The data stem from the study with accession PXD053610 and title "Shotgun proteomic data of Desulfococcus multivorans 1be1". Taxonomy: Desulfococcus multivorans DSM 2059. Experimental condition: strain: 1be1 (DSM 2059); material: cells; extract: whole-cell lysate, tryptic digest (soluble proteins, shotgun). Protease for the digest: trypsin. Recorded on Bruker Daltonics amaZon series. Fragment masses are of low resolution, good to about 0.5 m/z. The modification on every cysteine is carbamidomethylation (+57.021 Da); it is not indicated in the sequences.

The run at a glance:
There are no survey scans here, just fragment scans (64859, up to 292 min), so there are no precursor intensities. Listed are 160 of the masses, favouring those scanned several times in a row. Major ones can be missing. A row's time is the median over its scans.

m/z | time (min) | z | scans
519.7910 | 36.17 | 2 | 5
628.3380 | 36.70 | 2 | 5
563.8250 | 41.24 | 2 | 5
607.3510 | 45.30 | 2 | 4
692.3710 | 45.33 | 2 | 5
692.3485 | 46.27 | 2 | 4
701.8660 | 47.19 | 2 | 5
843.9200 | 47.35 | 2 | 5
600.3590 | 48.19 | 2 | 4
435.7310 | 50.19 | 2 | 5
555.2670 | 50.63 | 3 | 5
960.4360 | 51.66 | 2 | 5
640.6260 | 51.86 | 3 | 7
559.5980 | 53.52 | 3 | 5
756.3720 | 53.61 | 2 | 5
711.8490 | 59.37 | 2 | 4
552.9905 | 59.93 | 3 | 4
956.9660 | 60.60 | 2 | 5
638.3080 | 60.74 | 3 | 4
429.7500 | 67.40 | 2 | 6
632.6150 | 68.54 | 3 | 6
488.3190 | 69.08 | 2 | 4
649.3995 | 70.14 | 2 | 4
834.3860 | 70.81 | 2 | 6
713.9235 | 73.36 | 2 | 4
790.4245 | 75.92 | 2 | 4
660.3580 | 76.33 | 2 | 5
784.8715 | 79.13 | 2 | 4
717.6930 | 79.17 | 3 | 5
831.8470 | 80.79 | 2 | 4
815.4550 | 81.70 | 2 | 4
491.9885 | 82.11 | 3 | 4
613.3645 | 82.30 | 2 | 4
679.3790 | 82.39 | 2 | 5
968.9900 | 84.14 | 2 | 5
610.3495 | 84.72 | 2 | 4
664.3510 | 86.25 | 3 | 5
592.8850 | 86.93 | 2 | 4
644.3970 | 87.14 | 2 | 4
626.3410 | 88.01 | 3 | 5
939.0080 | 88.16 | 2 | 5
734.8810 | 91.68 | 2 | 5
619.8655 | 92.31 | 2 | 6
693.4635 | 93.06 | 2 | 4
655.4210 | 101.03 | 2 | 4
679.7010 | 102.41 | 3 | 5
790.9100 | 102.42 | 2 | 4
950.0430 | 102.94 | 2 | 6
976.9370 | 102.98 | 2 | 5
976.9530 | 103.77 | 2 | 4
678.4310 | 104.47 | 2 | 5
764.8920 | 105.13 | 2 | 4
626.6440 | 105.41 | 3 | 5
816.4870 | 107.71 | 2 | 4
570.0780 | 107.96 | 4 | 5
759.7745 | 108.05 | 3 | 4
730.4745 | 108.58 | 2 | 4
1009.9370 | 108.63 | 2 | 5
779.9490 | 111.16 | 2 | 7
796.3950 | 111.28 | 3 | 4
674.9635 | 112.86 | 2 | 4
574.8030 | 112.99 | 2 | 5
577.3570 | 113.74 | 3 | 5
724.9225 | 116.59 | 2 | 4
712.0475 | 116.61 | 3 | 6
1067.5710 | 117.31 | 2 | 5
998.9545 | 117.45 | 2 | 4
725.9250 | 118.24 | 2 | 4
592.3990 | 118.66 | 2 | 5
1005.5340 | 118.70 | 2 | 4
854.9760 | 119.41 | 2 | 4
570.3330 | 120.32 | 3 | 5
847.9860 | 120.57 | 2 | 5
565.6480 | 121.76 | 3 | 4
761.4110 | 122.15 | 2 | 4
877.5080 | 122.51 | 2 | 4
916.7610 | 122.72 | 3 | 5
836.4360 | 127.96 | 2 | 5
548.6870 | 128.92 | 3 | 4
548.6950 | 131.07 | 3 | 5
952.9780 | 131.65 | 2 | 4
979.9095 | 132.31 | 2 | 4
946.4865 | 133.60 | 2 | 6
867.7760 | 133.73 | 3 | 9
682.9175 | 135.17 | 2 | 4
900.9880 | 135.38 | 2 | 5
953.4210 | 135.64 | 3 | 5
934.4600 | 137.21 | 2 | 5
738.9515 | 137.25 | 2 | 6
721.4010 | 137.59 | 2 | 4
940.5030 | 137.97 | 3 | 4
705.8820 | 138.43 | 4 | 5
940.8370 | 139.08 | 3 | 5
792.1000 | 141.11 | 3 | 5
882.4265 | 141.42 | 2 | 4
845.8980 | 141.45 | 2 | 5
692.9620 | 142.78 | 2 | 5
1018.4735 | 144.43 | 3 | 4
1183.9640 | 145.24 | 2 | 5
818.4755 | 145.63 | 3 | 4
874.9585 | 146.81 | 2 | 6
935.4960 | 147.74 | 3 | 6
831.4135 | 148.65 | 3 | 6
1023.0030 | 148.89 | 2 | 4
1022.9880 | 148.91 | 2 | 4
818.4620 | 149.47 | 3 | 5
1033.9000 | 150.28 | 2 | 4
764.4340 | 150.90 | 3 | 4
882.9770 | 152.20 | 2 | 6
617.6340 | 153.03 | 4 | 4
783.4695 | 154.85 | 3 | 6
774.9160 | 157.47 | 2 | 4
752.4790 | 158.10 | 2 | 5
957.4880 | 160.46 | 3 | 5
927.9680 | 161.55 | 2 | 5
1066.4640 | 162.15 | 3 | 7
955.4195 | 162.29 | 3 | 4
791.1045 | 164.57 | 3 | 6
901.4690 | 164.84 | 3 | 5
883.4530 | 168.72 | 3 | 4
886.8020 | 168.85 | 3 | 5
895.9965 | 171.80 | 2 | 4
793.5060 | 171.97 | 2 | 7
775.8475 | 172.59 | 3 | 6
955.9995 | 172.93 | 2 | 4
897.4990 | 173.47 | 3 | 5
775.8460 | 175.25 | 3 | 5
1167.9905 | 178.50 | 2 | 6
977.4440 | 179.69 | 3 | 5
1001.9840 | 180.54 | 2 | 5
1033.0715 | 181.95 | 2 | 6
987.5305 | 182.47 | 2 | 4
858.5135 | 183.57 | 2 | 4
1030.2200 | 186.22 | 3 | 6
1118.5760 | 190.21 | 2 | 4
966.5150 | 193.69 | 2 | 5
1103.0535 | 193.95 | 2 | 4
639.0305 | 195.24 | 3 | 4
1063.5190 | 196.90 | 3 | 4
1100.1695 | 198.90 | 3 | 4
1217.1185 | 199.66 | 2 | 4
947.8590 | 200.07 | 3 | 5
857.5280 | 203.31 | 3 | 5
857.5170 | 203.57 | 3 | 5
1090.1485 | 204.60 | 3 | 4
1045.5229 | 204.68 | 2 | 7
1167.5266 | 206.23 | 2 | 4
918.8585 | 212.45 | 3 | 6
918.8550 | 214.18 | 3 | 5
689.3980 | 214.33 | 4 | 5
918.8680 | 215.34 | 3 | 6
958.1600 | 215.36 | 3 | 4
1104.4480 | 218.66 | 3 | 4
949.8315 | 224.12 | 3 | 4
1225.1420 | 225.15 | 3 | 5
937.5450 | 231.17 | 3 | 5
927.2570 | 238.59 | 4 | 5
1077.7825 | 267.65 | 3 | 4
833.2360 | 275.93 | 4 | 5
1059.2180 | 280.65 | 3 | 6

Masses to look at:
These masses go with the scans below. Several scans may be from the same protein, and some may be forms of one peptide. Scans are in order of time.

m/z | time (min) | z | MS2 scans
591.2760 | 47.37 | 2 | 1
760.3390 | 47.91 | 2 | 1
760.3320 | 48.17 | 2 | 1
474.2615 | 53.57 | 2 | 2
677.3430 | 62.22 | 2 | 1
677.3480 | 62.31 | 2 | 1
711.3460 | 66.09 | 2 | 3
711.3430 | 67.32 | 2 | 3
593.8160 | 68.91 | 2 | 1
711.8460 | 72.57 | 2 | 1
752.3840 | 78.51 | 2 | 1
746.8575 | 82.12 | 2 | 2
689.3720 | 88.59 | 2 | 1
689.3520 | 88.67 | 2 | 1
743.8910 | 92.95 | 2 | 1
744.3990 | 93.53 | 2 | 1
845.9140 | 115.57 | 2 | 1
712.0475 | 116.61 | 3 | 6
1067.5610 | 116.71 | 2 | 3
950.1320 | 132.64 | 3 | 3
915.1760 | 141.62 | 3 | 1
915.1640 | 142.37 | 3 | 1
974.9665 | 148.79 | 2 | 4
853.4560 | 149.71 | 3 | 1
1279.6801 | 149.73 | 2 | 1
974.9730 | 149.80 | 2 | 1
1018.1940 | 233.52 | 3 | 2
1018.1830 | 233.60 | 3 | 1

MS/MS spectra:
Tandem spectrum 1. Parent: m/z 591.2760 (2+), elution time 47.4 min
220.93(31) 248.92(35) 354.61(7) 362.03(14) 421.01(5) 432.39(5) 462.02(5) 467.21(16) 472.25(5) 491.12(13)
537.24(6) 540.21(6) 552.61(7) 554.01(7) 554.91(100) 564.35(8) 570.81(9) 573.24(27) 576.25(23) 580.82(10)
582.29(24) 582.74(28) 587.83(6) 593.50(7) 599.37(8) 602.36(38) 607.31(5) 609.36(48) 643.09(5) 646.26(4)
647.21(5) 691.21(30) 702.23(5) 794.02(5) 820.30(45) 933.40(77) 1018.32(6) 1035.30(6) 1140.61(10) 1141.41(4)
First choice: TFLEDNDAEK
Chance of being right: 99%
Ions assigned: 462.02 -> y4; 576.25 -> y5 +N; 691.21 -> y6 +D; 820.30 -> y7 +E; 933.40 -> y8 +L; 467.21 -> y8++; 248.92 -> b2 +TF; 362.03 -> b3 +L; 491.12 -> b4 +E; 1035.30 -> b9; 702.23 -> b6-H2O; 1018.32 -> b9-NH3; 220.93 -> a2; 582.29 -> p-H2O++

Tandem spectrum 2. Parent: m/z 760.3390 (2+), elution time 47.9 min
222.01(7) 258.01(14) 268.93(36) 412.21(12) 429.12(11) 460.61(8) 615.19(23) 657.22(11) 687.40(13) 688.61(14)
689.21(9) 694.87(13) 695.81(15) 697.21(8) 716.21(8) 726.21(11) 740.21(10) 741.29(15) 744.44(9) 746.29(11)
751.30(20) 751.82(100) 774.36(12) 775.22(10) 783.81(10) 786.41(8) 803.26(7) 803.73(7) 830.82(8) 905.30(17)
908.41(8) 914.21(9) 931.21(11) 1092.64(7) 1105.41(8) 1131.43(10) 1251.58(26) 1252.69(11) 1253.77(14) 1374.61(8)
First choice: MHCSVMGQEALEK
Chance of being right: 99%
Ions assigned: 774.36 -> y7; 905.30 -> y8 +M; 1251.58 -> y11 +CSV; 694.87 -> y12++ +H; 268.93 -> b2 +MH; 429.12 -> b3 +C; 615.19 -> b5 +SV; 746.29 -> b6 +M; 803.26 -> b7 +G; 931.21 -> b8 +Q; 1131.43 -> b10 +EA; 687.40 -> b12++ +LE; 258.01 -> y2-H2O; 914.21 -> b8-NH3; 751.30 -> p-H2O++; 1252.69 -> y11 isotope

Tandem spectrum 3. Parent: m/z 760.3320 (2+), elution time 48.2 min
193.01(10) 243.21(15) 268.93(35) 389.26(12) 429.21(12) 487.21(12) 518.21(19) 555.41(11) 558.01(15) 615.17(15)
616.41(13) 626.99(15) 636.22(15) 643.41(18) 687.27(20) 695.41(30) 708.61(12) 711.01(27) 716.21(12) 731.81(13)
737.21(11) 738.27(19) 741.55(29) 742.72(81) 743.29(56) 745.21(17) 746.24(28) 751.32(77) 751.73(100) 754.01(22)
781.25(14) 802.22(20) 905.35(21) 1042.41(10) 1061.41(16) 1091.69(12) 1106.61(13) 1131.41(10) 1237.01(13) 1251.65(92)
Same precursor as scan 2 and at about the same time. The peaks in common include that scan's b2, b3, b5, b6, b10, b12++, y8 and y11.
First choice: MHCSVMGQEALEK
Chance of being right: 99%
Ions assigned: 389.26 -> y3 +LEK; 905.35 -> y8; 1251.65 -> y11 +CSV; 268.93 -> b2 +MH; 429.21 -> b3 +C; 615.17 -> b5 +SV; 746.24 -> b6 +M; 1131.41 -> b10; 687.27 -> b12++ +LE; 1042.41 -> b9-H2O; 751.73 -> p-H2O++

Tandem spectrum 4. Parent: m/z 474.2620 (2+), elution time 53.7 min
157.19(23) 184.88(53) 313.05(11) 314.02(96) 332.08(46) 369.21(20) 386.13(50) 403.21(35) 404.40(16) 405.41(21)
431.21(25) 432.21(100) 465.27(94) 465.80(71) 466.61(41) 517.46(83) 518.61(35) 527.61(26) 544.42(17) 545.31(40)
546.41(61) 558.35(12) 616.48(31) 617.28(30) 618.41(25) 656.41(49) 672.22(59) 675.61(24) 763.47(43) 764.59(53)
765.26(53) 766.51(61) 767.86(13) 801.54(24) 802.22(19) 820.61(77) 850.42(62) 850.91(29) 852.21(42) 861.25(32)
First choice: PSFVIQEK
Chance of being right: 99%
Ions assigned: 517.46 -> y4; 616.48 -> y5 +V; 763.47 -> y6 +F; 850.42 -> y7 +S; 184.88 -> b2 +PS; 332.08 -> b3 +F; 431.21 -> b4 +V; 544.42 -> b5 +I; 672.22 -> b6 +Q; 801.54 -> b7 +E; 314.02 -> b3-H2O; 157.19 -> a2; 465.27 -> p-H2O++; 518.61 -> y4 isotope

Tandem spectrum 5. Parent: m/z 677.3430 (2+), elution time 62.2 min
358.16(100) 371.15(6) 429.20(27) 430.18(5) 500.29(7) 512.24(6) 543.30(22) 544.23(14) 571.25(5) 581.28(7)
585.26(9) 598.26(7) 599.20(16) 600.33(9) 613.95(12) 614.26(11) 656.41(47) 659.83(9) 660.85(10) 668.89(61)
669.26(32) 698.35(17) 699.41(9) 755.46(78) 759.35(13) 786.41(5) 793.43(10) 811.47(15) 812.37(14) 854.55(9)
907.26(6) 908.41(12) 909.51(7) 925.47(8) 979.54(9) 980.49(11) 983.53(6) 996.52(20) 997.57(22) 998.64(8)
First choice: SPGEEVVLNAPGGK
Chance of being right: 99%
Ions assigned: 358.16 -> y4; 429.20 -> y5 +A; 543.30 -> y6 +N; 656.41 -> y7 +L; 755.46 -> y8 +V; 854.55 -> y9 +V; 983.53 -> y10 +E; 585.26 -> y12++ +GE; 371.15 -> b4; 500.29 -> b5 +E; 599.20 -> b6 +V; 698.35 -> b7 +V; 811.47 -> b8 +L; 925.47 -> b9 +N; 996.52 -> b10 +A; 581.28 -> b6-H2O; 793.43 -> b8-H2O; 908.41 -> b9-NH3; 979.54 -> b10-NH3; 571.25 -> a6; 669.26 -> p-NH3++; 430.18 -> y5 isotope; 699.41 -> b7 isotope; 909.51 -> b9-NH3 isotope

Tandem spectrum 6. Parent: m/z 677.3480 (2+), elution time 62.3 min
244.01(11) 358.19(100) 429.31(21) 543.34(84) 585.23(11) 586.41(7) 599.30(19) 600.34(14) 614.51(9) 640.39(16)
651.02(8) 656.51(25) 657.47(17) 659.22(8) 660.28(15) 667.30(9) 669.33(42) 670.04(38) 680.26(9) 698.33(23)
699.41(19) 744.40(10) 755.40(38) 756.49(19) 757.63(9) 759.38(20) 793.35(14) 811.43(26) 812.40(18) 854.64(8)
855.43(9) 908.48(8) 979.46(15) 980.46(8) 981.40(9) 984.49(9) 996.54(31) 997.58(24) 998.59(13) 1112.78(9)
The same precursor as scan 5 and at about the same time. Shared peaks include that scan's b8, b10, y4, y5, y6, y7, y8 and y9.
First choice: SPGEEVVLNAPGGK
Chance of being right: 99%
Ions assigned: 358.19 -> y4; 429.31 -> y5 +A; 543.34 -> y6 +N; 656.51 -> y7 +L; 755.40 -> y8 +V; 854.64 -> y9 +V; 599.30 -> b6; 698.33 -> b7 +V; 811.43 -> b8 +L; 996.54 -> b10 +NA; 680.26 -> b7-H2O; 793.35 -> b8-H2O; 908.48 -> b9-NH3; 979.46 -> b10-NH3; 669.33 -> p-NH3++; 756.49 -> y8 isotope; 980.46 -> b10-NH3 isotope; 997.58 -> b10 isotope

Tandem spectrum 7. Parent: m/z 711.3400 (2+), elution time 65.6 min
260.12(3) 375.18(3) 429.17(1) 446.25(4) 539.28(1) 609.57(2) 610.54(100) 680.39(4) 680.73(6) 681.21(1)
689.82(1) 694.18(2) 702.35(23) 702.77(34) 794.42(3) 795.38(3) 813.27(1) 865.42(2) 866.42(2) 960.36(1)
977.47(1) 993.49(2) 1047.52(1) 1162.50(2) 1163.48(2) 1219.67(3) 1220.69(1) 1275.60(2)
First choice: TTPEGAANAYADLK
Chance of being right: 99%
Ions assigned: 260.12 -> y2 +LK; 375.18 -> y3 +D; 446.25 -> y4 +A; 680.39 -> y6 +AY; 794.42 -> y7 +N; 865.42 -> y8 +A; 1219.67 -> y12; 610.54 -> y12++; 1047.52 -> b11; 1162.50 -> b12 +D; 1275.60 -> b13 +L; 539.28 -> b6-H2O; 702.77 -> p-H2O++; 1163.48 -> b12 isotope; 1220.69 -> y12 isotope

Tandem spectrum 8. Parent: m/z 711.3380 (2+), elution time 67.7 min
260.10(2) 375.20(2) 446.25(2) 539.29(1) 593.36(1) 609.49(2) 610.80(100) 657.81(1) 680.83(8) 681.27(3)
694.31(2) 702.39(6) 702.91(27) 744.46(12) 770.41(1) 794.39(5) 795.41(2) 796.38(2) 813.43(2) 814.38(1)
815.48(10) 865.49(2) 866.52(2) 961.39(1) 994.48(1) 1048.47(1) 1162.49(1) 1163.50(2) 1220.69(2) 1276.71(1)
The same precursor as scan 7, but 2 min later. Shared peaks include scan 7's b12, y2, y3, y4, y7 and y12++.
First choice: TTPEGAANAYADLK
Chance of being right: 99%
Ions assigned: 260.10 -> y2 +LK; 375.20 -> y3 +D; 446.25 -> y4 +A; 609.49 -> y5 +Y; 794.39 -> y7 +NA; 610.80 -> y12++; 813.43 -> b9; 1162.49 -> b12 +YAD; 539.29 -> b6-H2O; 702.39 -> p-H2O++

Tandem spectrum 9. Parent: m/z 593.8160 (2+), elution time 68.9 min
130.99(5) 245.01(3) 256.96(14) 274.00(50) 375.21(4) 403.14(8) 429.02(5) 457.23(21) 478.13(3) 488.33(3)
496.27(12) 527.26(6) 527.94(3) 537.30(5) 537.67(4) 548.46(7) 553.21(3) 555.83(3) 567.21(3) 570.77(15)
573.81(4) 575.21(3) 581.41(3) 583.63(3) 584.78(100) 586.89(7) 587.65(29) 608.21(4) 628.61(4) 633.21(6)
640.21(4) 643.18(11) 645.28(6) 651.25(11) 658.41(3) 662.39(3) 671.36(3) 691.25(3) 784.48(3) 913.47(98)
First choice: ICPTQAIEVR
Chance of being right: 99%
Ions assigned: 403.14 -> y3 +EVR; 913.47 -> y8; 457.23 -> y8++; 537.30 -> y9++ +C; 671.36 -> b6; 784.48 -> b7 +I; 643.18 -> a6; 256.96 -> y2-NH3 or b2-NH3; 274.00 -> b2 or y2; 584.78 -> p-H2O++

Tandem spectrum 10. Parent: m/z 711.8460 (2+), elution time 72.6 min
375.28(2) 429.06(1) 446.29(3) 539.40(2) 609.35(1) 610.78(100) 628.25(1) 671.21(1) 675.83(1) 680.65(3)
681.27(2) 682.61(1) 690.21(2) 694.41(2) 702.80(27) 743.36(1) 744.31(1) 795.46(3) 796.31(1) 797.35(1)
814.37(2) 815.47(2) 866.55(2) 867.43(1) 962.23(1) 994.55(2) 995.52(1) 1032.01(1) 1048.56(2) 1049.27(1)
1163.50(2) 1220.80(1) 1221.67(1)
Relative to scan 7, this peptide measures about 1.01 Da heavier. The peaks in common include scan 7's y3, y4 and y12++.
First choice: TTPEGAAN[+0.9840]AYADLK
Chance of being right: 98%
Ions assigned: 375.28 -> y3 +DLK; 446.29 -> y4 +A; 609.35 -> y5 +Y; 795.46 -> y7 +N[+0.9840]A; 994.55 -> y10 +GAA; 610.78 -> y12++ +PE; 743.36 -> b8; 814.37 -> b9 +A; 1048.56 -> b11 +YA; 1163.50 -> b12 +D; 702.80 -> p-H2O++; 796.31 -> y7 isotope; 995.52 -> y10 isotope

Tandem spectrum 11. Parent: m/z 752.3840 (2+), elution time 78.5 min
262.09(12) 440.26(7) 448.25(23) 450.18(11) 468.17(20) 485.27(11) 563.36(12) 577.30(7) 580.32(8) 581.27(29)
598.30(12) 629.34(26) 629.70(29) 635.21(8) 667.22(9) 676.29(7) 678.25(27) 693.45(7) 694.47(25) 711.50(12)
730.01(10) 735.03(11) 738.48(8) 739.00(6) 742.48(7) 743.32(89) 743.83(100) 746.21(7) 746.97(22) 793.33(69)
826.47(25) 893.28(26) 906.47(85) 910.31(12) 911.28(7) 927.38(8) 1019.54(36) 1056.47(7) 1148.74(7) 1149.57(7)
First choice: LGNAEIIDTESVSR
Chance of being right: 99%
Ions assigned: 262.09 -> y2 +SR; 448.25 -> y4 +SV; 577.30 -> y5 +E; 678.25 -> y6 +T; 793.33 -> y7 +D; 906.47 -> y8 +I; 1019.54 -> y9 +I; 1148.74 -> y10 +E; 485.27 -> b5; 598.30 -> b6 +I; 711.50 -> b7 +I; 826.47 -> b8 +D; 927.38 -> b9 +T; 1056.47 -> b10 +E; 468.17 -> b5-NH3; 580.32 -> b6-H2O; 581.27 -> b6-NH3; 693.45 -> b7-H2O; 694.47 -> b7-NH3; 743.32 -> p-H2O++

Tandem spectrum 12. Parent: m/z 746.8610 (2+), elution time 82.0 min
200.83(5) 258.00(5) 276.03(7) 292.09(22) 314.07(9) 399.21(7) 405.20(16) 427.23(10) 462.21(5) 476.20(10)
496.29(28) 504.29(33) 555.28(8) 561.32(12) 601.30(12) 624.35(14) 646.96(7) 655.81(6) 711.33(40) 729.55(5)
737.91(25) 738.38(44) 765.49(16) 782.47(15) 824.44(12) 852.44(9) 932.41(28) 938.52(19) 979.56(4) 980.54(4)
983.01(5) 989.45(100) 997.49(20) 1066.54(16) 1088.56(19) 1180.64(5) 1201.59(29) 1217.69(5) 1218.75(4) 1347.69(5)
First choice: YQLVGPDESDIEK
Chance of being right: 99%
Ions assigned: 276.03 -> y2 +EK; 932.41 -> y8; 989.45 -> y9 +G; 1088.56 -> y10 +V; 1201.59 -> y11 +L; 601.30 -> y11++; 292.09 -> b2 +YQ; 405.20 -> b3 +L; 561.32 -> b5 +VG; 1217.69 -> b11; 258.00 -> y2-H2O; 476.20 -> a4; 504.29 -> y4 or b4; 737.91 -> p-H2O++; 1218.75 -> b11 isotope

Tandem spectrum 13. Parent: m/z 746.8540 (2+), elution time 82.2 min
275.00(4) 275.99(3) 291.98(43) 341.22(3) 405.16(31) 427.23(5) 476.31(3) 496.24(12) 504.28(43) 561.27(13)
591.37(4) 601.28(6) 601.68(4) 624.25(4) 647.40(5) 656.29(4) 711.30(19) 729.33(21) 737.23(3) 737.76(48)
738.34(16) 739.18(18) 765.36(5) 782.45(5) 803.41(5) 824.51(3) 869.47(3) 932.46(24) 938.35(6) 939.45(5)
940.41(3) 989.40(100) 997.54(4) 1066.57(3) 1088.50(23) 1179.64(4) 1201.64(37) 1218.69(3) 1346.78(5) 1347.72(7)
Same precursor as scan 12 and at about the same time. Shared peaks include that scan's b2, b3, b5, y8, y9, y10, y11 and y11++.
First choice: YQLVGPDESDIEK
Chance of being right: 99%
Ions assigned: 591.37 -> y5; 932.46 -> y8 +PDE; 989.40 -> y9 +G; 1088.50 -> y10 +V; 1201.64 -> y11 +L; 601.28 -> y11++; 291.98 -> b2 +YQ; 405.16 -> b3 +L; 561.27 -> b5 +VG; 1346.78 -> b12; 656.29 -> y12-H2O++; 275.00 -> b2-NH3; 476.31 -> a4; 504.28 -> y4 or b4; 737.76 -> p-H2O++

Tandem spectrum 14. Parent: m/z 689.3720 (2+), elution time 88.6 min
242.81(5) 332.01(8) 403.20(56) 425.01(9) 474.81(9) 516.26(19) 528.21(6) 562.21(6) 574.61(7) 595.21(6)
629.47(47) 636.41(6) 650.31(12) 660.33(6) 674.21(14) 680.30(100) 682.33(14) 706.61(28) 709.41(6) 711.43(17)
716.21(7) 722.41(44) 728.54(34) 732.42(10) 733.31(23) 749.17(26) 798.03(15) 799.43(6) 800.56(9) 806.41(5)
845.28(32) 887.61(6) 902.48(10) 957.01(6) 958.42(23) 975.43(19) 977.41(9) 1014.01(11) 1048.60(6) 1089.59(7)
First choice: FDDNSAVLINAAK
Chance of being right: 99%
Ions assigned: 403.20 -> y4; 516.26 -> y5 +I; 629.47 -> y6 +L; 728.54 -> y7 +V; 799.43 -> y8 +A; 650.31 -> b6; 749.17 -> b7 +V; 975.43 -> b9 +LI; 1089.59 -> b10 +N; 711.43 -> y7-NH3; 562.21 -> b5-NH3; 845.28 -> b8-NH3; 958.42 -> b9-NH3; 680.30 -> p-H2O++

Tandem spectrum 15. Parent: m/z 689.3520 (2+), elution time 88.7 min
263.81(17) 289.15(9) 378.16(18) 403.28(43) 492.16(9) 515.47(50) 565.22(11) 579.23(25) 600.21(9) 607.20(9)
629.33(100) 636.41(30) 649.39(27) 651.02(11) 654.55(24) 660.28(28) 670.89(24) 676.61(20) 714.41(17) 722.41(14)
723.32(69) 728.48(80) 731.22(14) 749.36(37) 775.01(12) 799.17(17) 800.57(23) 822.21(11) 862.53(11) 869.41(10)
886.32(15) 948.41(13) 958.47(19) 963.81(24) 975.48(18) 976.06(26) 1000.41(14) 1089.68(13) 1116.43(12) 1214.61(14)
The same precursor as scan 14 and at about the same time. The peaks in common include that scan's b7, b9, y4, y6 and y7.
First choice: FDDNSAVLINAAK
Chance of being right: 99%
Ions assigned: 289.15 -> y3 +AAK; 403.28 -> y4 +N; 629.33 -> y6 +LI; 728.48 -> y7 +V; 378.16 -> b3 +FDD; 492.16 -> b4 +N; 579.23 -> b5 +S; 749.36 -> b7 +AV; 862.53 -> b8 +L; 975.48 -> b9 +I; 731.22 -> b7-H2O; 958.47 -> b9-NH3; 1214.61 -> b12-NH3

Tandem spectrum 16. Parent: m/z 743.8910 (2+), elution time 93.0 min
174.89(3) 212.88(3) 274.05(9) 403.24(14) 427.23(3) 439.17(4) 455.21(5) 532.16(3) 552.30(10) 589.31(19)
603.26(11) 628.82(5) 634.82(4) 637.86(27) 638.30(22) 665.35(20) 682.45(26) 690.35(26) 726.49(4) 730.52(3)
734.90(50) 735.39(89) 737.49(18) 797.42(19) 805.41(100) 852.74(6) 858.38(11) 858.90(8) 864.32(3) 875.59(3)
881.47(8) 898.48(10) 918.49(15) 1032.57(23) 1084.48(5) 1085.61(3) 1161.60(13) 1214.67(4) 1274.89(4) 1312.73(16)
First choice: VLLENIDTGEEVR
Chance of being right: 99%
Ions assigned: 274.05 -> y2 +VR; 403.24 -> y3 +E; 532.16 -> y4 +E; 589.31 -> y5 +G; 690.35 -> y6 +T; 805.41 -> y7 +D; 918.49 -> y8 +I; 1032.57 -> y9 +N; 1161.60 -> y10 +E; 637.86 -> y11++ +L; 455.21 -> b4; 682.45 -> b6 +NI; 797.42 -> b7 +D; 898.48 -> b8 +T; 1084.48 -> b10 +GE; 1312.73 -> b12 +EV; 628.82 -> y11-H2O++; 552.30 -> b5-NH3; 665.35 -> b6-NH3; 881.47 -> b8-NH3; 427.23 -> a4; 734.90 -> p-H2O++; 1085.61 -> b10 isotope

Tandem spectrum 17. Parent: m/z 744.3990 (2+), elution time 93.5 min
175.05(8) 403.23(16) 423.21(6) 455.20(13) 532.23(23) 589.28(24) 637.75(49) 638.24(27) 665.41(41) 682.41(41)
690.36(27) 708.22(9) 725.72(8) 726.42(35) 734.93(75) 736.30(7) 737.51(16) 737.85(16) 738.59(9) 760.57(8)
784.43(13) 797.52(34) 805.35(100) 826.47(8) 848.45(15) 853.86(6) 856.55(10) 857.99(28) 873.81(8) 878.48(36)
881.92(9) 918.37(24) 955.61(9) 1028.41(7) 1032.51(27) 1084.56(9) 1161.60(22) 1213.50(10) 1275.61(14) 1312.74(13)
First choice: VLLENIDTGEEVR as its M+1 isotope
Chance of being right: 99%
Ions assigned: 175.05 -> y1 +R; 403.23 -> y3 +EV; 532.23 -> y4 +E; 589.28 -> y5 +G; 690.36 -> y6 +T; 805.35 -> y7 +D; 918.37 -> y8 +I; 1032.51 -> y9 +N; 1161.60 -> y10 +E; 637.75 -> y11++ +L; 455.20 -> b4; 682.41 -> b6 +NI; 797.52 -> b7 +D; 955.61 -> b9 +TG; 1084.56 -> b10 +E; 1213.50 -> b11 +E; 1312.74 -> b12 +V; 665.41 -> b6-NH3; 734.93 -> p-H2O++

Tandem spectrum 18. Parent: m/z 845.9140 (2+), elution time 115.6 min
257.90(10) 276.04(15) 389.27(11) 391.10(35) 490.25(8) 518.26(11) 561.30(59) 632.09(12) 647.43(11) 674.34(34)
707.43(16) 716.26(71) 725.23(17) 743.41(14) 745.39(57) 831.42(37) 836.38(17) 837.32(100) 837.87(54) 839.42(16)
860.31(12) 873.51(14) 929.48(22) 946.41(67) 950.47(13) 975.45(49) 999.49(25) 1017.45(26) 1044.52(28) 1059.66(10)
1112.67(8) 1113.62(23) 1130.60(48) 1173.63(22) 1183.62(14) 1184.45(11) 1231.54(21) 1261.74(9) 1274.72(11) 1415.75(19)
First choice: GAIAFGDLDDPESEVR
Chance of being right: 90%
Ions assigned: 490.25 -> y4; 716.26 -> y6 +PE; 831.42 -> y7 +D; 946.41 -> y8 +D; 1059.66 -> y9 +L; 1231.54 -> y11 +GD; 725.23 -> y13++ +AF; 745.39 -> b8; 860.31 -> b9 +D; 975.45 -> b10 +D; 929.48 -> y8-NH3; 1183.62 -> b12-H2O; 1044.52 -> a11; 837.32 -> p-H2O++; 837.87 -> p-NH3++; 1184.45 -> b12-H2O isotope

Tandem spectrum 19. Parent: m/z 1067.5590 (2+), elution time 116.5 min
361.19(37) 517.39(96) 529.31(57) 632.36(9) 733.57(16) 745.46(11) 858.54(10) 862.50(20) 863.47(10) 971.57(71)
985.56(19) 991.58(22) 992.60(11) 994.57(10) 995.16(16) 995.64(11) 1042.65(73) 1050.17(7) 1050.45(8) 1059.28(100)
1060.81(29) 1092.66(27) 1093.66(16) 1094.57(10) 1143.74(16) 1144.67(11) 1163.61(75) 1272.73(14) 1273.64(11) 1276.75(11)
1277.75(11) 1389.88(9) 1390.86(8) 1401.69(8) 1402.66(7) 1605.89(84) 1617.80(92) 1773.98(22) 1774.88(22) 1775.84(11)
First choice: GKDLDSELLATEETDGVTLK
Chance of being right: 99%
Ions assigned: 361.19 -> y3 +TLK; 517.39 -> y5 +GV; 632.36 -> y6 +D; 733.57 -> y7 +T; 862.50 -> y8 +E; 991.58 -> y9 +E; 1092.66 -> y10 +T; 1163.61 -> y11 +A; 1276.75 -> y12 +L; 1389.88 -> y13 +L; 1605.89 -> y15 +SE; 529.31 -> b5; 745.46 -> b7 +SE; 858.54 -> b8 +L; 971.57 -> b9 +L; 1042.65 -> b10 +A; 1143.74 -> b11 +T; 1272.73 -> b12 +E; 1401.69 -> b13 +E; 1617.80 -> b15 +TD; 1773.98 -> b17 +GV; 994.57 -> b19++ +TL; 863.47 -> y8 isotope; 992.60 -> y9 isotope; 1093.66 -> y10 isotope; 1144.67 -> b11 isotope; 1273.64 -> b12 isotope; 1277.75 -> y12 isotope; 1390.86 -> y13 isotope; 1402.66 -> b13 isotope; 1774.88 -> b17 isotope

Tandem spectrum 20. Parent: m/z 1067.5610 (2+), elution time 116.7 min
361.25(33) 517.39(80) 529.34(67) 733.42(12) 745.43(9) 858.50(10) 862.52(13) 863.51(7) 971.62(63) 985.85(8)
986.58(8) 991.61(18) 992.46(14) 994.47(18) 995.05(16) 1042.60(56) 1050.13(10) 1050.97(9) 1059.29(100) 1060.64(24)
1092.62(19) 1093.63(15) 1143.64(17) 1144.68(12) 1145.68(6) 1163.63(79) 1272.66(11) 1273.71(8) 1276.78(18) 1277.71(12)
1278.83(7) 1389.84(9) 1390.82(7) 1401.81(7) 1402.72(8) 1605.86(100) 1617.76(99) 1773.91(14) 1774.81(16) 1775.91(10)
Same precursor as scan 19 and at about the same time. Recurring here: scan 19's y7, y8, y9, y10, y11, y12, y13 and y15.
First choice: GKDLDSELLATEETDGVTLK
Chance of being right: 99%
Ions assigned: 361.25 -> y3 +TLK; 517.39 -> y5 +GV; 733.42 -> y7 +TD; 862.52 -> y8 +E; 991.61 -> y9 +E; 1092.62 -> y10 +T; 1163.63 -> y11 +A; 1276.78 -> y12 +L; 1389.84 -> y13 +L; 1605.86 -> y15 +SE; 529.34 -> b5; 745.43 -> b7 +SE; 858.50 -> b8 +L; 971.62 -> b9 +L; 1042.60 -> b10 +A; 1143.64 -> b11 +T; 1272.66 -> b12 +E; 1401.81 -> b13 +E; 1617.76 -> b15 +TD; 1773.91 -> b17 +GV; 994.47 -> b19++ +TL; 863.51 -> y8 isotope; 992.46 -> y9 isotope; 1093.63 -> y10 isotope; 1144.68 -> b11 isotope; 1273.71 -> b12 isotope; 1277.71 -> y12 isotope; 1390.82 -> y13 isotope; 1402.72 -> b13 isotope; 1774.81 -> b17 isotope

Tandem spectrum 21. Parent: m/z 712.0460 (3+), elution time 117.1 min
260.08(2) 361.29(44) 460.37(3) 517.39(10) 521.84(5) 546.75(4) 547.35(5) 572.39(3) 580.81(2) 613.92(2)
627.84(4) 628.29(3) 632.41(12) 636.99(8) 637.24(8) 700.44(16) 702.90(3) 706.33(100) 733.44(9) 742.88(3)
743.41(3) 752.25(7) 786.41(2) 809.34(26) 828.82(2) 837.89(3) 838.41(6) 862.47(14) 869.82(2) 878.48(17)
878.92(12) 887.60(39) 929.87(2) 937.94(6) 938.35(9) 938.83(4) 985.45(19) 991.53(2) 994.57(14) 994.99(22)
Same neutral mass as scan 20, at another charge and at about the same time. The peaks in common include scan 20's b19++, y3, y5, y7, y8 and y9.
First choice: GKDLDSELLATEETDGVTLK
Chance of being right: 99%
Ions assigned: 361.29 -> y3 +TLK; 460.37 -> y4 +V; 517.39 -> y5 +G; 632.41 -> y6 +D; 733.44 -> y7 +T; 862.47 -> y8 +E; 991.53 -> y9 +E; 546.75 -> y10++ +T; 521.84 -> b10++; 572.39 -> b11++ +T; 636.99 -> b12++ +E; 809.34 -> b15++ +ETD; 837.89 -> b16++ +G; 887.60 -> b17++ +V; 938.35 -> b18++ +T; 994.57 -> b19++ +L; 627.84 -> b12-H2O++; 742.88 -> b14-H2O++; 878.48 -> b17-H2O++; 985.45 -> b19-H2O++; 706.33 -> p-H2O+++

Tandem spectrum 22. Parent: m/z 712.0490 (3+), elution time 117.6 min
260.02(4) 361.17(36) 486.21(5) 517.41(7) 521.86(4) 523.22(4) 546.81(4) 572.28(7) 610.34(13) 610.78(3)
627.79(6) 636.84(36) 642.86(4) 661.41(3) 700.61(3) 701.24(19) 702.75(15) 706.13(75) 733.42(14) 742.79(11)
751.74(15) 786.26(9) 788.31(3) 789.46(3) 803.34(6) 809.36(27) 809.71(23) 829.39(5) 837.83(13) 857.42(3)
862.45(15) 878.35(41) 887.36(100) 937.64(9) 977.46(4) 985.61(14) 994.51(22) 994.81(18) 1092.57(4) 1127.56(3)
The same precursor as scan 21. Recurring here: that scan's b16++, b17++, b19++, y3, y5, y7, y8 and y10++.
First choice: GKDLDSELLATEETDGVTLK
Chance of being right: 99%
Ions assigned: 260.02 -> y2 +LK; 361.17 -> y3 +T; 517.41 -> y5 +GV; 733.42 -> y7 +TD; 862.45 -> y8 +E; 1092.57 -> y10 +TE; 546.81 -> y10++; 803.34 -> y15++; 486.21 -> b9++; 521.86 -> b10++ +A; 572.28 -> b11++ +T; 636.84 -> b12++ +E; 701.24 -> b13++ +E; 751.74 -> b14++ +T; 809.36 -> b15++ +D; 837.83 -> b16++ +G; 887.36 -> b17++ +V; 994.51 -> b19++ +TL; 627.79 -> b12-H2O++; 742.79 -> b14-H2O++; 878.35 -> b17-H2O++; 985.61 -> b19-H2O++; 706.13 -> p-H2O+++

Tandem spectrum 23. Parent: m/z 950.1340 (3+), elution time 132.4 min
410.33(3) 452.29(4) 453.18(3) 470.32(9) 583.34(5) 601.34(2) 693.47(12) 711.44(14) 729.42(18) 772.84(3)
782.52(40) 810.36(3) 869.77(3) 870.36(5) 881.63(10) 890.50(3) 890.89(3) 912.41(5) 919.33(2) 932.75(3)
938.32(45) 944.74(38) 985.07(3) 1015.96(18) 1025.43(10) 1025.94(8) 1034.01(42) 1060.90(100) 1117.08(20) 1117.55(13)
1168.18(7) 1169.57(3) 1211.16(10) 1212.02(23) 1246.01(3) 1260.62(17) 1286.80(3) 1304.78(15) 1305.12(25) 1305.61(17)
First choice: IQSVSTIPNEEHVQGGCMVPVNLLAR
Chance of being right: 90%
Ions assigned: 782.52 -> y7; 881.63 -> y8 +V; 1286.80 -> y12; 890.50 -> y16++; 1060.90 -> y19++ +PNE; 1117.08 -> y20++ +I; 1211.16 -> y22++ +ST; 1260.62 -> y23++ +V; 729.42 -> b7; 810.36 -> b15++; 919.33 -> b17++ +GC; 1034.01 -> b19++ +MV; 1246.01 -> b23++; 410.33 -> b4-H2O; 711.44 -> b7-H2O; 1025.43 -> b19-H2O++ or b19-NH3++

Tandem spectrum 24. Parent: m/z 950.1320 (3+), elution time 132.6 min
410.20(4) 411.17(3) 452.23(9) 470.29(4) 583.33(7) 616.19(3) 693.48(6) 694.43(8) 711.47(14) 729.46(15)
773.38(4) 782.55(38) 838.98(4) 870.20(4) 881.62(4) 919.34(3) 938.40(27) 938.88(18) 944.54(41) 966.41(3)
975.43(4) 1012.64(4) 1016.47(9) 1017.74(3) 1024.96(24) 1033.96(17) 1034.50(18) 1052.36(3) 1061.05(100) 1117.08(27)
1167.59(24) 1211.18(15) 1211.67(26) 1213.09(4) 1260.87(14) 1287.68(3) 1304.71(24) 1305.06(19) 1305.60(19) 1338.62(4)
The same precursor as scan 23 and at about the same time. The peaks in common include scan 23's b7, b19++, y7, y8, y20++, y22++ and y23++.
First choice: IQSVSTIPNEEHVQGGCMVPVNLLAR
Chance of being right: 90%
Ions assigned: 782.55 -> y7; 881.62 -> y8 +V; 1012.64 -> y9 +M; 1117.08 -> y20++; 1167.59 -> y21++ +T; 1211.18 -> y22++ +S; 1260.87 -> y23++ +V; 616.19 -> b6; 729.46 -> b7 +I; 838.98 -> b16++; 1033.96 -> b19++ +CMV; 410.20 -> b4-H2O; 711.47 -> b7-H2O; 975.43 -> b18-H2O++; 1024.96 -> b19-H2O++; 944.54 -> p-H2O+++

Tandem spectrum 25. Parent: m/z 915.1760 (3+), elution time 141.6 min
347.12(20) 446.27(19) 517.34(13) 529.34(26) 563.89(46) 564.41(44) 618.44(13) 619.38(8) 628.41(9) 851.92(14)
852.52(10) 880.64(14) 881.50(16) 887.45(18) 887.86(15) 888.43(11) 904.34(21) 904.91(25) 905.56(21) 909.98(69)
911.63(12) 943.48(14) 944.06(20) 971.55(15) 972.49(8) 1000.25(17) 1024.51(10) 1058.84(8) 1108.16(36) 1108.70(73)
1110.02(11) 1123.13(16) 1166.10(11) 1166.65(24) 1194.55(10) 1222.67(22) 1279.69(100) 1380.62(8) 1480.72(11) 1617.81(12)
Against scan 20, this peptide measures about 609.40 Da heavier. The peaks in common include that scan's b5, b9 and b15.
First choice: GKDLDSELLATEETDGVTLKKPIATV
Chance of being right: 90%
Ions assigned: 628.41 -> y6; 563.89 -> y11++; 851.92 -> y16++; 1000.25 -> y19++ +LLA; 1108.16 -> y21++ +SE; 1166.10 -> y22++ +D; 1279.69 -> y24++ +DL; 529.34 -> b5; 971.55 -> b9; 1617.81 -> b15; 887.86 -> b17++ +GV; 1058.84 -> b20++ +TLK; 852.52 -> y8-NH3; 1024.51 -> b10-H2O; 943.48 -> y18++ or a9; 972.49 -> b9 isotope

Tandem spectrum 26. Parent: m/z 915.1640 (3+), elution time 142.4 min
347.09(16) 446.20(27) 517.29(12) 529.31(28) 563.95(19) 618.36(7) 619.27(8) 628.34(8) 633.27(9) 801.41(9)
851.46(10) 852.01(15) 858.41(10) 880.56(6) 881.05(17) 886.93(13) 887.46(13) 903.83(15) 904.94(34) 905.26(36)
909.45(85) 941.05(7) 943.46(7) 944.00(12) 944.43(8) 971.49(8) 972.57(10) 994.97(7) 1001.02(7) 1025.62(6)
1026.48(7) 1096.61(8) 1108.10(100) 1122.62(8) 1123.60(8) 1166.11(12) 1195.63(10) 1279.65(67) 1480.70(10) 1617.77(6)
Same precursor as scan 25. Shared peaks include that scan's b9, b15, y6, y11++, y16++, y21++, y22++ and y24++.
First choice: GKDLDSELLATEETDGVTLKKPIATV
Chance of being right: 90%
Ions assigned: 628.34 -> y6; 563.95 -> y11++; 801.41 -> y15++; 851.46 -> y16++ +T; 886.93 -> y17++ +A; 944.00 -> y18++ +L; 1108.10 -> y21++ +SEL; 1166.11 -> y22++ +D; 1279.65 -> y24++ +DL; 529.31 -> b5; 858.41 -> b8 +SEL; 971.49 -> b9 +L; 1617.77 -> b15; 994.97 -> b19++; 1122.62 -> b21++ +KK; 1025.62 -> b10-NH3; 909.45 -> p-H2O+++

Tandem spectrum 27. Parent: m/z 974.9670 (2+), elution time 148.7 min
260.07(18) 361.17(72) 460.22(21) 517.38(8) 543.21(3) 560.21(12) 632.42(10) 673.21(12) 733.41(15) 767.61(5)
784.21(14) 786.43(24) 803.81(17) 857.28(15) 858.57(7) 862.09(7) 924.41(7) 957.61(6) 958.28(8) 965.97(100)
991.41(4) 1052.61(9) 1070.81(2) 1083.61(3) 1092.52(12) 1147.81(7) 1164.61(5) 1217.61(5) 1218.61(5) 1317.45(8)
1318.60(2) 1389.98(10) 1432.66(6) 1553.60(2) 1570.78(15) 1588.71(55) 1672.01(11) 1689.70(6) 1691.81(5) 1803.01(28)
Compared with scan 19, the neutral mass is about 185.18 Da lighter. Recurring here: that scan's y3, y5, y6, y7, y9, y10 and y13. Moved by the same mass: scan 19's b7 to 560.21 (b5 here), b8 to 673.21 (b6 here), b9 to 786.43 (b7 here), b10 to 857.28 (b8 here), b11 to 958.28 (b9 here).
First choice: DLDSELLATEETDGVTLK
Chance of being right: 99%
Ions assigned: 260.07 -> y2 +LK; 361.17 -> y3 +T; 460.22 -> y4 +V; 517.38 -> y5 +G; 632.42 -> y6 +D; 733.41 -> y7 +T; 991.41 -> y9 +EE; 1092.52 -> y10 +T; 1389.98 -> y13 +LLA; 803.81 -> y15++ +SE; 560.21 -> b5; 673.21 -> b6 +L; 786.43 -> b7 +L; 857.28 -> b8 +A; 958.28 -> b9 +T; 1317.45 -> b12 +EET; 1432.66 -> b13 +D; 1588.71 -> b15 +GV; 1689.70 -> b16 +T; 1803.01 -> b17 +L; 543.21 -> b5-NH3; 1570.78 -> b15-H2O; 965.97 -> p-H2O++; 1318.60 -> b12 isotope

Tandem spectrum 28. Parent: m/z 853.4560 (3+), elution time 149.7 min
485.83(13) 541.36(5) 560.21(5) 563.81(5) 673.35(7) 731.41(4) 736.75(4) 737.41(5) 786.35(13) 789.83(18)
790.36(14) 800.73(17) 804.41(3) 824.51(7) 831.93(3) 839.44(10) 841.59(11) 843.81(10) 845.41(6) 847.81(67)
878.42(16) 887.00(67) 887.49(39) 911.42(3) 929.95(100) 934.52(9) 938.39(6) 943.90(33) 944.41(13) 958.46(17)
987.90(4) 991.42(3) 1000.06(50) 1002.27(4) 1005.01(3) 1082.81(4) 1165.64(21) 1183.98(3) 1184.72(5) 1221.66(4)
Compared with scan 26, this peptide measures about 185.12 Da lighter. Shared peaks include that scan's y11++, y17++, y18++ and y22++. Moved by the same mass: scan 26's b8 to 673.35 (b6 here), b9 to 786.35 (b7 here).
First choice: DLDSELLATEETDGVTLKKPIATV
Chance of being right: 90%
Ions assigned: 563.81 -> y11++; 800.73 -> y15++; 887.00 -> y17++ +AT; 943.90 -> y18++ +L; 1000.06 -> y19++ +L; 1165.64 -> y22++ +DSE; 560.21 -> b5; 673.35 -> b6 +L; 786.35 -> b7 +L; 958.46 -> b9 +AT; 845.41 -> b16++; 934.52 -> y18-H2O++; 839.44 -> b8-H2O; 878.42 -> y17-NH3++ or y17-H2O++; 847.81 -> p-H2O+++

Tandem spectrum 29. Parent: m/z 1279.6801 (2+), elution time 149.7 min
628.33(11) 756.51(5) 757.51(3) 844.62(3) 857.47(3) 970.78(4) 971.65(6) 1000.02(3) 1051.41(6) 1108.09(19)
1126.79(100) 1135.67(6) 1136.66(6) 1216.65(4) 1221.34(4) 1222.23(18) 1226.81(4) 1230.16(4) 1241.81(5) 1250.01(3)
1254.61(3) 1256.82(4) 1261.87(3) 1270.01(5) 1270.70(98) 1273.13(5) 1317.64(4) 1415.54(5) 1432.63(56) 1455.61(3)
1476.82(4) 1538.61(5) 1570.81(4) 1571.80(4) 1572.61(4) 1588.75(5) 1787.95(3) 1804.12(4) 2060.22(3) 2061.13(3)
Compared with scan 26, this peptide measures about 185.12 Da lighter. Shared peaks include that scan's y6 and y21++. Shifted by that mass: that scan's b15 to 1432.63 (b13 here).
First choice: DLDSELLATEETDGVTLKKPIATV
Chance of being right: 90%
Ions assigned: 628.33 -> y6; 756.51 -> y7 +K; 970.78 -> y9 +TL; 1126.79 -> y11 +GV; 1241.81 -> y12 +D; 1000.02 -> y19++; 1108.09 -> y21++ +SE; 1222.23 -> y23++ +LD; 857.47 -> b8; 1216.65 -> b11 +TEE; 1317.64 -> b12 +T; 1432.63 -> b13 +D; 1588.75 -> b15 +GV; 1570.81 -> b15-H2O; 1270.70 -> p-H2O++; 757.51 -> y7 isotope

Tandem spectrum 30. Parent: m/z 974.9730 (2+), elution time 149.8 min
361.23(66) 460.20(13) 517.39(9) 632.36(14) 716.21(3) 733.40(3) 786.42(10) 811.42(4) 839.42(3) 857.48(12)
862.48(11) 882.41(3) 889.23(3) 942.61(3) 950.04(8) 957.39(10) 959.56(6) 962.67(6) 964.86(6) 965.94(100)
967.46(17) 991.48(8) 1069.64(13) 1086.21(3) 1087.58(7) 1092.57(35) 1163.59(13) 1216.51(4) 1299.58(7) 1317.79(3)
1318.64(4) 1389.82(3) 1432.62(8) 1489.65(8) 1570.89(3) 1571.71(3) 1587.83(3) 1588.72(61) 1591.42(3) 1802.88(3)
Same precursor as scan 27. Recurring here: that scan's y3, y4, y5, y6, y7, y9, y10 and y13.
First choice: DLDSELLATEETDGVTLK
Chance of being right: 99%
Ions assigned: 361.23 -> y3 +TLK; 460.20 -> y4 +V; 517.39 -> y5 +G; 632.36 -> y6 +D; 733.40 -> y7 +T; 862.48 -> y8 +E; 991.48 -> y9 +E; 1092.57 -> y10 +T; 1163.59 -> y11 +A; 1389.82 -> y13 +LL; 786.42 -> b7; 857.48 -> b8 +A; 1087.58 -> b10 +TE; 1216.51 -> b11 +E; 1317.79 -> b12 +T; 1432.62 -> b13 +D; 1489.65 -> b14 +G; 1588.72 -> b15 +V; 1802.88 -> b17 +TL; 1587.83 -> y15-H2O; 839.42 -> b8-H2O; 1069.64 -> b10-H2O; 1299.58 -> b12-H2O; 965.94 -> p-H2O++

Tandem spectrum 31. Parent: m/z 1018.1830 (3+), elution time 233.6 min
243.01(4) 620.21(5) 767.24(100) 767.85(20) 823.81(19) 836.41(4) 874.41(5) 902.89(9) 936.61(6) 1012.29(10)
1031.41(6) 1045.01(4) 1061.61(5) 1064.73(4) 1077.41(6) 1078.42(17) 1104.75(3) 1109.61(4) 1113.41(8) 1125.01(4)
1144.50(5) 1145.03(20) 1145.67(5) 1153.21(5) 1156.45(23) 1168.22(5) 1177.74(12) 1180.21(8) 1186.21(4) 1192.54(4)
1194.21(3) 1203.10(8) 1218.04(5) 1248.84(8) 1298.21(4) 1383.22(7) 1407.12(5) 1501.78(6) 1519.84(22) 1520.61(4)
First choice: IDIQPVVADLIAGTLPMIDETQVCGGGGGR
Chance of being right: 90%
Ions assigned: 620.21 -> y7; 1077.41 -> y11; 1192.54 -> y12 +D; 767.24 -> y15++ +PMI; 823.81 -> y16++ +L; 902.89 -> y18++ +GT; 1145.03 -> y23++; 1194.21 -> y24++ +V; 836.41 -> b8; 1064.73 -> b10 +DL; 1177.74 -> b11 +I; 1248.84 -> b12 +A; 1519.84 -> b15 +GTL; 1501.78 -> b15-H2O; 1012.29 -> p-H2O+++

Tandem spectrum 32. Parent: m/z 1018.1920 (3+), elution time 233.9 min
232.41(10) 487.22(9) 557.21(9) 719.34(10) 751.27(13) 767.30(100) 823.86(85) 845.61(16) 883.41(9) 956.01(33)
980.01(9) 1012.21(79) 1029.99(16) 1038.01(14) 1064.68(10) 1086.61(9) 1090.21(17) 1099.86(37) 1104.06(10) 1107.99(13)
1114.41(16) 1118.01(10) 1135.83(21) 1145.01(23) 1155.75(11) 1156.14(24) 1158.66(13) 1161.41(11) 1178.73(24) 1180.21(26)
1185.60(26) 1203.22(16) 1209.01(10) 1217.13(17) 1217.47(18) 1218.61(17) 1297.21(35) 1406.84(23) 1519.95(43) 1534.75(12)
Same precursor as scan 31 and at about the same time. Shared peaks include that scan's b10, b15, y15++, y16++ and y23++.
First choice: IDIQPVVADLIAGTLPMIDETQVCGGGGGR
Chance of being right: 60%
Alternatives: other - 40%
Ions assigned: 719.34 -> y8; 767.30 -> y15++; 823.86 -> y16++ +L; 1145.01 -> y23++; 1064.68 -> b10; 1406.84 -> b14; 1519.95 -> b15 +L; 1104.06 -> b21++; 1217.47 -> b23++ +QV; 1297.21 -> b24++ +C; 1158.66 -> b22-H2O++; 1012.21 -> p-H2O+++

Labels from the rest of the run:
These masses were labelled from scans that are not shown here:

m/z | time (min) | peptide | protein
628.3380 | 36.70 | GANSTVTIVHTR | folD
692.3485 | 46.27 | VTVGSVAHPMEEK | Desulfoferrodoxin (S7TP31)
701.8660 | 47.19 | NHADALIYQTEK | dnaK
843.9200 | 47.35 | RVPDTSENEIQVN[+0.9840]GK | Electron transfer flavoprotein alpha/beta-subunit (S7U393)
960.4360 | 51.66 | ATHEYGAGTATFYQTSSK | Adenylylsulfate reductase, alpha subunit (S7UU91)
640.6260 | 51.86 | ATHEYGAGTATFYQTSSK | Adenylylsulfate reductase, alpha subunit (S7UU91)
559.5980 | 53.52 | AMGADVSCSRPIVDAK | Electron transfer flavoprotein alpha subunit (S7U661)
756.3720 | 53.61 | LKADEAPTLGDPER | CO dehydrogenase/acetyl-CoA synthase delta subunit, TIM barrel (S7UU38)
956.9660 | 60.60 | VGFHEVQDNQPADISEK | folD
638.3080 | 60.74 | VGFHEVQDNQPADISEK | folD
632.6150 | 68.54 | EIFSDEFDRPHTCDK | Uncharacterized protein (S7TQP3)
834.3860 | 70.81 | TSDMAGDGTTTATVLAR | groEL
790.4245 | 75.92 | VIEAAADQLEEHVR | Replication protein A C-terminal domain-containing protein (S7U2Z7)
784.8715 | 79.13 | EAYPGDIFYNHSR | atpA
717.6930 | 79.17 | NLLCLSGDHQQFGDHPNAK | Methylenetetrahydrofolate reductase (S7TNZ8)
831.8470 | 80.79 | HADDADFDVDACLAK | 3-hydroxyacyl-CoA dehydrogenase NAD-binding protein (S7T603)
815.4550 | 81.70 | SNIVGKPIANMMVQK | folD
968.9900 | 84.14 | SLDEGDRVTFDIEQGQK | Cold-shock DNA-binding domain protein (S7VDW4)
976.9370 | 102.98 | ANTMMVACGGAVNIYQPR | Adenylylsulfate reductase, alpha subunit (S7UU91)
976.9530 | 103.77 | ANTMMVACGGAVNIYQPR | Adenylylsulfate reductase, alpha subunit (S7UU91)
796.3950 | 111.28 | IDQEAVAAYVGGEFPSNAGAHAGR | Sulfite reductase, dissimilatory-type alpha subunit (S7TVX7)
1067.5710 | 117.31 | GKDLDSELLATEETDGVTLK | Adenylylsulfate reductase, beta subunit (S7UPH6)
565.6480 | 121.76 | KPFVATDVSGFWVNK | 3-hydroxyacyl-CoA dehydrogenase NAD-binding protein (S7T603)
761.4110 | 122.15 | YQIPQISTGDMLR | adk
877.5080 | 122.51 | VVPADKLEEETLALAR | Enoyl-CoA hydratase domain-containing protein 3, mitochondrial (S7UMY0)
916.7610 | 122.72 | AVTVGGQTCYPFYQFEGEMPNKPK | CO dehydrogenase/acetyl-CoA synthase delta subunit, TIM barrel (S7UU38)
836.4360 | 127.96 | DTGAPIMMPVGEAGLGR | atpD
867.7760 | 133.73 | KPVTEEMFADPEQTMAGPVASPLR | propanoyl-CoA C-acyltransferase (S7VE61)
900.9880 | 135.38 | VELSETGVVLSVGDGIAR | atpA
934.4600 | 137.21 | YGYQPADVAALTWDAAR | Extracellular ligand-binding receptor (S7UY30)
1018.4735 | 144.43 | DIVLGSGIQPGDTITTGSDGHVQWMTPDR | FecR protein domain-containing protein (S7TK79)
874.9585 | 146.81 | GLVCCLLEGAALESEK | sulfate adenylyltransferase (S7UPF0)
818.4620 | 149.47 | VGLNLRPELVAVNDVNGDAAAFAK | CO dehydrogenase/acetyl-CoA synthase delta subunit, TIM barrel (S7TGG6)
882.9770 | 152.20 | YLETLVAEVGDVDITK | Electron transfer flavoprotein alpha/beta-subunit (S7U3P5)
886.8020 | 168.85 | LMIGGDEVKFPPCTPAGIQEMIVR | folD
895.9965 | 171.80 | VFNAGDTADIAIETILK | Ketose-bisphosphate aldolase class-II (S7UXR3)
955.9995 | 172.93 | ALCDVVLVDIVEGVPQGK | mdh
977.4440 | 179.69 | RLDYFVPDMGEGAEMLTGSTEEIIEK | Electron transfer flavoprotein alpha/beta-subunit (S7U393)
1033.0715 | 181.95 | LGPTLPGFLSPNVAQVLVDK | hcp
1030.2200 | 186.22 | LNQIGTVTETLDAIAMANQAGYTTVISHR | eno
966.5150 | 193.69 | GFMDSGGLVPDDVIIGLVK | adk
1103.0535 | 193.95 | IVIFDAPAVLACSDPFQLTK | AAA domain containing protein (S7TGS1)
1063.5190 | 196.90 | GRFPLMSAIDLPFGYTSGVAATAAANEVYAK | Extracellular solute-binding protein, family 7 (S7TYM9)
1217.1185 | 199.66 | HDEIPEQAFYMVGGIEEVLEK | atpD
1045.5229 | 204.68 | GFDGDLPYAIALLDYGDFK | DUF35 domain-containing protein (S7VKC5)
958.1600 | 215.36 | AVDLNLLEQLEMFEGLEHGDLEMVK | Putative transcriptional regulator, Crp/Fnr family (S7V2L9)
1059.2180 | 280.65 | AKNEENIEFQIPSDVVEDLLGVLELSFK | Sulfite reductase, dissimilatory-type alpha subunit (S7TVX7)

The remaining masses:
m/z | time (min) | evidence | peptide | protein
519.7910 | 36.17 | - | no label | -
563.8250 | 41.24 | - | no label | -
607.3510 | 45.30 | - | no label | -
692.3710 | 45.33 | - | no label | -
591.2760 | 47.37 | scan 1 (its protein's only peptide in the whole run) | TFLEDNDAEK | Uncharacterized protein (S7V9E0) (rests on one peptide)
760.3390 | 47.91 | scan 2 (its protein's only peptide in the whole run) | MHCSVMGQEALEK | Nitrogen fixation protein NifU (S7TPW3) (rests on one peptide)
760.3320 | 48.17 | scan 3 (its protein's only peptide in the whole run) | MHCSVMGQEALEK | Nitrogen fixation protein NifU (S7TPW3) (rests on one peptide)
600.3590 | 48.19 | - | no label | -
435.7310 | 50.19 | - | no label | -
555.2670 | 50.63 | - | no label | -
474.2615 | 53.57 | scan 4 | PSFVIQEK | Adenylylsulfate reductase, beta subunit (S7UPH6)
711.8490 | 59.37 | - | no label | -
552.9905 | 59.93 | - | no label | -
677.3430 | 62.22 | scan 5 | SPGEEVVLNAPGGK | greA
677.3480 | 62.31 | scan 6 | SPGEEVVLNAPGGK | greA
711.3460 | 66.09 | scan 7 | TTPEGAANAYADLK | Adenylylsulfate reductase, beta subunit (S7UPH6)
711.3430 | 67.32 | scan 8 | TTPEGAANAYADLK | Adenylylsulfate reductase, beta subunit (S7UPH6)
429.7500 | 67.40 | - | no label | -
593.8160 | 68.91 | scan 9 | ICPTQAIEVR | Adenylylsulfate reductase, beta subunit (S7UPH6)
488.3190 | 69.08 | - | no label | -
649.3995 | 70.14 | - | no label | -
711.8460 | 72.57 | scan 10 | TTPEGAAN[+0.9840]AYADLK | Adenylylsulfate reductase, beta subunit (S7UPH6)
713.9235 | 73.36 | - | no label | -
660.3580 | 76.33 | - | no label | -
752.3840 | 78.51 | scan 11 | LGNAEIIDTESVSR | greA
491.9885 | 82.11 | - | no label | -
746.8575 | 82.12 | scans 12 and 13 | YQLVGPDESDIEK | greA
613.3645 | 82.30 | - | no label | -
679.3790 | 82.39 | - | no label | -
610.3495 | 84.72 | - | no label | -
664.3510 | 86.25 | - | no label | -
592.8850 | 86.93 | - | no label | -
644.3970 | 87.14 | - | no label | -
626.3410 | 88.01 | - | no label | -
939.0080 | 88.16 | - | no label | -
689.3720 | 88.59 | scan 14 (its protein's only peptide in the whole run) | FDDNSAVLINAAK | rplN (rests on one peptide)
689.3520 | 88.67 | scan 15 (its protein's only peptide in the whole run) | FDDNSAVLINAAK | rplN (rests on one peptide)
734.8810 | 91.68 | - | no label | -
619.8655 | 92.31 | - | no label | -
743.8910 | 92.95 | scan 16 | VLLENIDTGEEVR | greA
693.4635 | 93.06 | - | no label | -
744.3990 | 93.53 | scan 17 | VLLENIDTGEEVR as its M+1 isotope | greA
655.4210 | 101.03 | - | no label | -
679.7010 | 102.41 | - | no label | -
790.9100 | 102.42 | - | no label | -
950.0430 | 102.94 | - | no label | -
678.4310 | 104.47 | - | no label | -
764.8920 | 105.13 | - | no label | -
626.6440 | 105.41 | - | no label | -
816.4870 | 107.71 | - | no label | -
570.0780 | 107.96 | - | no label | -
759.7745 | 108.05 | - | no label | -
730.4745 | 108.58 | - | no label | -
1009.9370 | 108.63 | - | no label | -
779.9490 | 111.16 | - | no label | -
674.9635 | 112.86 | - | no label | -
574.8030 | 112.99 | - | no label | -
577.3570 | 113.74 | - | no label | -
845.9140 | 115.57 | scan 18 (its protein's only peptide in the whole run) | GAIAFGDLDDPESEVR | 4Fe-4S ferredoxin, iron-sulpur binding domain-containing protein (S7V3L7) (rests on one peptide)
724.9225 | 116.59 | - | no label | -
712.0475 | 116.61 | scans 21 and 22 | GKDLDSELLATEETDGVTLK | Adenylylsulfate reductase, beta subunit (S7UPH6)
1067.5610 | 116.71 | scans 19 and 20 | GKDLDSELLATEETDGVTLK | Adenylylsulfate reductase, beta subunit (S7UPH6)
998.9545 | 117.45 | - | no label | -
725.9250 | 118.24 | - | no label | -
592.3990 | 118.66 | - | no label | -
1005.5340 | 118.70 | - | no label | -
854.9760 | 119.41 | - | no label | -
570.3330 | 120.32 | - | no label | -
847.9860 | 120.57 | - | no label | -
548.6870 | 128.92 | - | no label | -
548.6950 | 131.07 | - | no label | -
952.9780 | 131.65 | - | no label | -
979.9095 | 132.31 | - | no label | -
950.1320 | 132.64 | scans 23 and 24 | IQSVSTIPNEEHVQGGCMVPVNLLAR | Dinitrogenase iron-molybdenum cofactor biosynthesis protein (S7VFT2)
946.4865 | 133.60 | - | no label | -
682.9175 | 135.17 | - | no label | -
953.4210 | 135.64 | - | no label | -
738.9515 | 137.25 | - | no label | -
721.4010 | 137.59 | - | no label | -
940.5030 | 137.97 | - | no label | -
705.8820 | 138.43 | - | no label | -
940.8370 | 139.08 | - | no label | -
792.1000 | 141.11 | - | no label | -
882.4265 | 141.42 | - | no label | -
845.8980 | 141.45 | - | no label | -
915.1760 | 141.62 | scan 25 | GKDLDSELLATEETDGVTLKKPIATV | Adenylylsulfate reductase, beta subunit (S7UPH6)
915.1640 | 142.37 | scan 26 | GKDLDSELLATEETDGVTLKKPIATV | Adenylylsulfate reductase, beta subunit (S7UPH6)
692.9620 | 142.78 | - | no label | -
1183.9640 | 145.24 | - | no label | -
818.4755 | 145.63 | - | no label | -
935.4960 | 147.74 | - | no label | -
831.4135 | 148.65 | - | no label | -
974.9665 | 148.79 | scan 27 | DLDSELLATEETDGVTLK | Adenylylsulfate reductase, beta subunit (S7UPH6)
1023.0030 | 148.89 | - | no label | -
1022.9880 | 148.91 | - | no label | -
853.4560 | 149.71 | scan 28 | DLDSELLATEETDGVTLKKPIATV | Adenylylsulfate reductase, beta subunit (S7UPH6)
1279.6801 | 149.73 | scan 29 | DLDSELLATEETDGVTLKKPIATV | Adenylylsulfate reductase, beta subunit (S7UPH6)
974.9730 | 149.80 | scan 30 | DLDSELLATEETDGVTLK | Adenylylsulfate reductase, beta subunit (S7UPH6)
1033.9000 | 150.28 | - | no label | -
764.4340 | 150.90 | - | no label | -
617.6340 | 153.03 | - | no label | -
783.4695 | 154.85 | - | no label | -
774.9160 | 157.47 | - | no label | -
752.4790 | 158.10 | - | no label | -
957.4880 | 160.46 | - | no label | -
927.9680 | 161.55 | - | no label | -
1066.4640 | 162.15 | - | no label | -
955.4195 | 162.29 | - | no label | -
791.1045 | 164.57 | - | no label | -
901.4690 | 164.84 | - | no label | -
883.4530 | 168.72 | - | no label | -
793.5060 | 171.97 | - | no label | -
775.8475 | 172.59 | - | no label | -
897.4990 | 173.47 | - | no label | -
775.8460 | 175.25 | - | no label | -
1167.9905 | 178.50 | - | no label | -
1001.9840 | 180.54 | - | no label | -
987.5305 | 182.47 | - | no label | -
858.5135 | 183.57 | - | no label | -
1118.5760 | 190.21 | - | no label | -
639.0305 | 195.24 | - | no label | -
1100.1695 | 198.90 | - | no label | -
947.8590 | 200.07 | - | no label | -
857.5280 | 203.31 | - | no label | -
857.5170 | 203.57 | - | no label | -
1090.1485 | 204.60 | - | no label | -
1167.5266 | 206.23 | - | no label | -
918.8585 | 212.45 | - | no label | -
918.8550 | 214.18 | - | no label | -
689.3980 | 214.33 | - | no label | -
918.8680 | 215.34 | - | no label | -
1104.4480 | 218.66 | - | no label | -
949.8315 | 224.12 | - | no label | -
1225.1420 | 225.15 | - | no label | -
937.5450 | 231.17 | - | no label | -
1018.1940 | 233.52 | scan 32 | IDIQPVVADLIAGTLPMIDETQVCGGGGGR (uncertain) | Dinitrogenase iron-molybdenum cofactor biosynthesis protein (S7VFT2), if the peptide is right
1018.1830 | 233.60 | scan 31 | IDIQPVVADLIAGTLPMIDETQVCGGGGGR | Dinitrogenase iron-molybdenum cofactor biosynthesis protein (S7VFT2)
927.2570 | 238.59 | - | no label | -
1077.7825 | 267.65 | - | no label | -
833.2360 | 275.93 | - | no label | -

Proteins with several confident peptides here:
- Scans 4, 7, 8, 9, 10, 19, 20, 21, 22, 25, 26, 27, 28, 29 and 30: 7 peptides of Adenylylsulfate reductase, beta subunit (dsmv_0619, S7UPH6). These scans cover residues 2-9, 56-65 and 106-145 of its 145 residues.
- Scans 5, 6, 11, 12, 13, 16 and 17: 4 peptides of Transcription elongation factor GreA (greA, S7TX42). These scans cover residues 69-82, 91-116 and 133-146 of its 155 residues.
- Scans 23, 24 and 31: 2 peptides of Dinitrogenase iron-molybdenum cofactor biosynthesis protein (dsmv_1349, S7VFT2). These scans cover residues 40-65 and 98-127 of its 128 residues. Scan 32 may belong here too.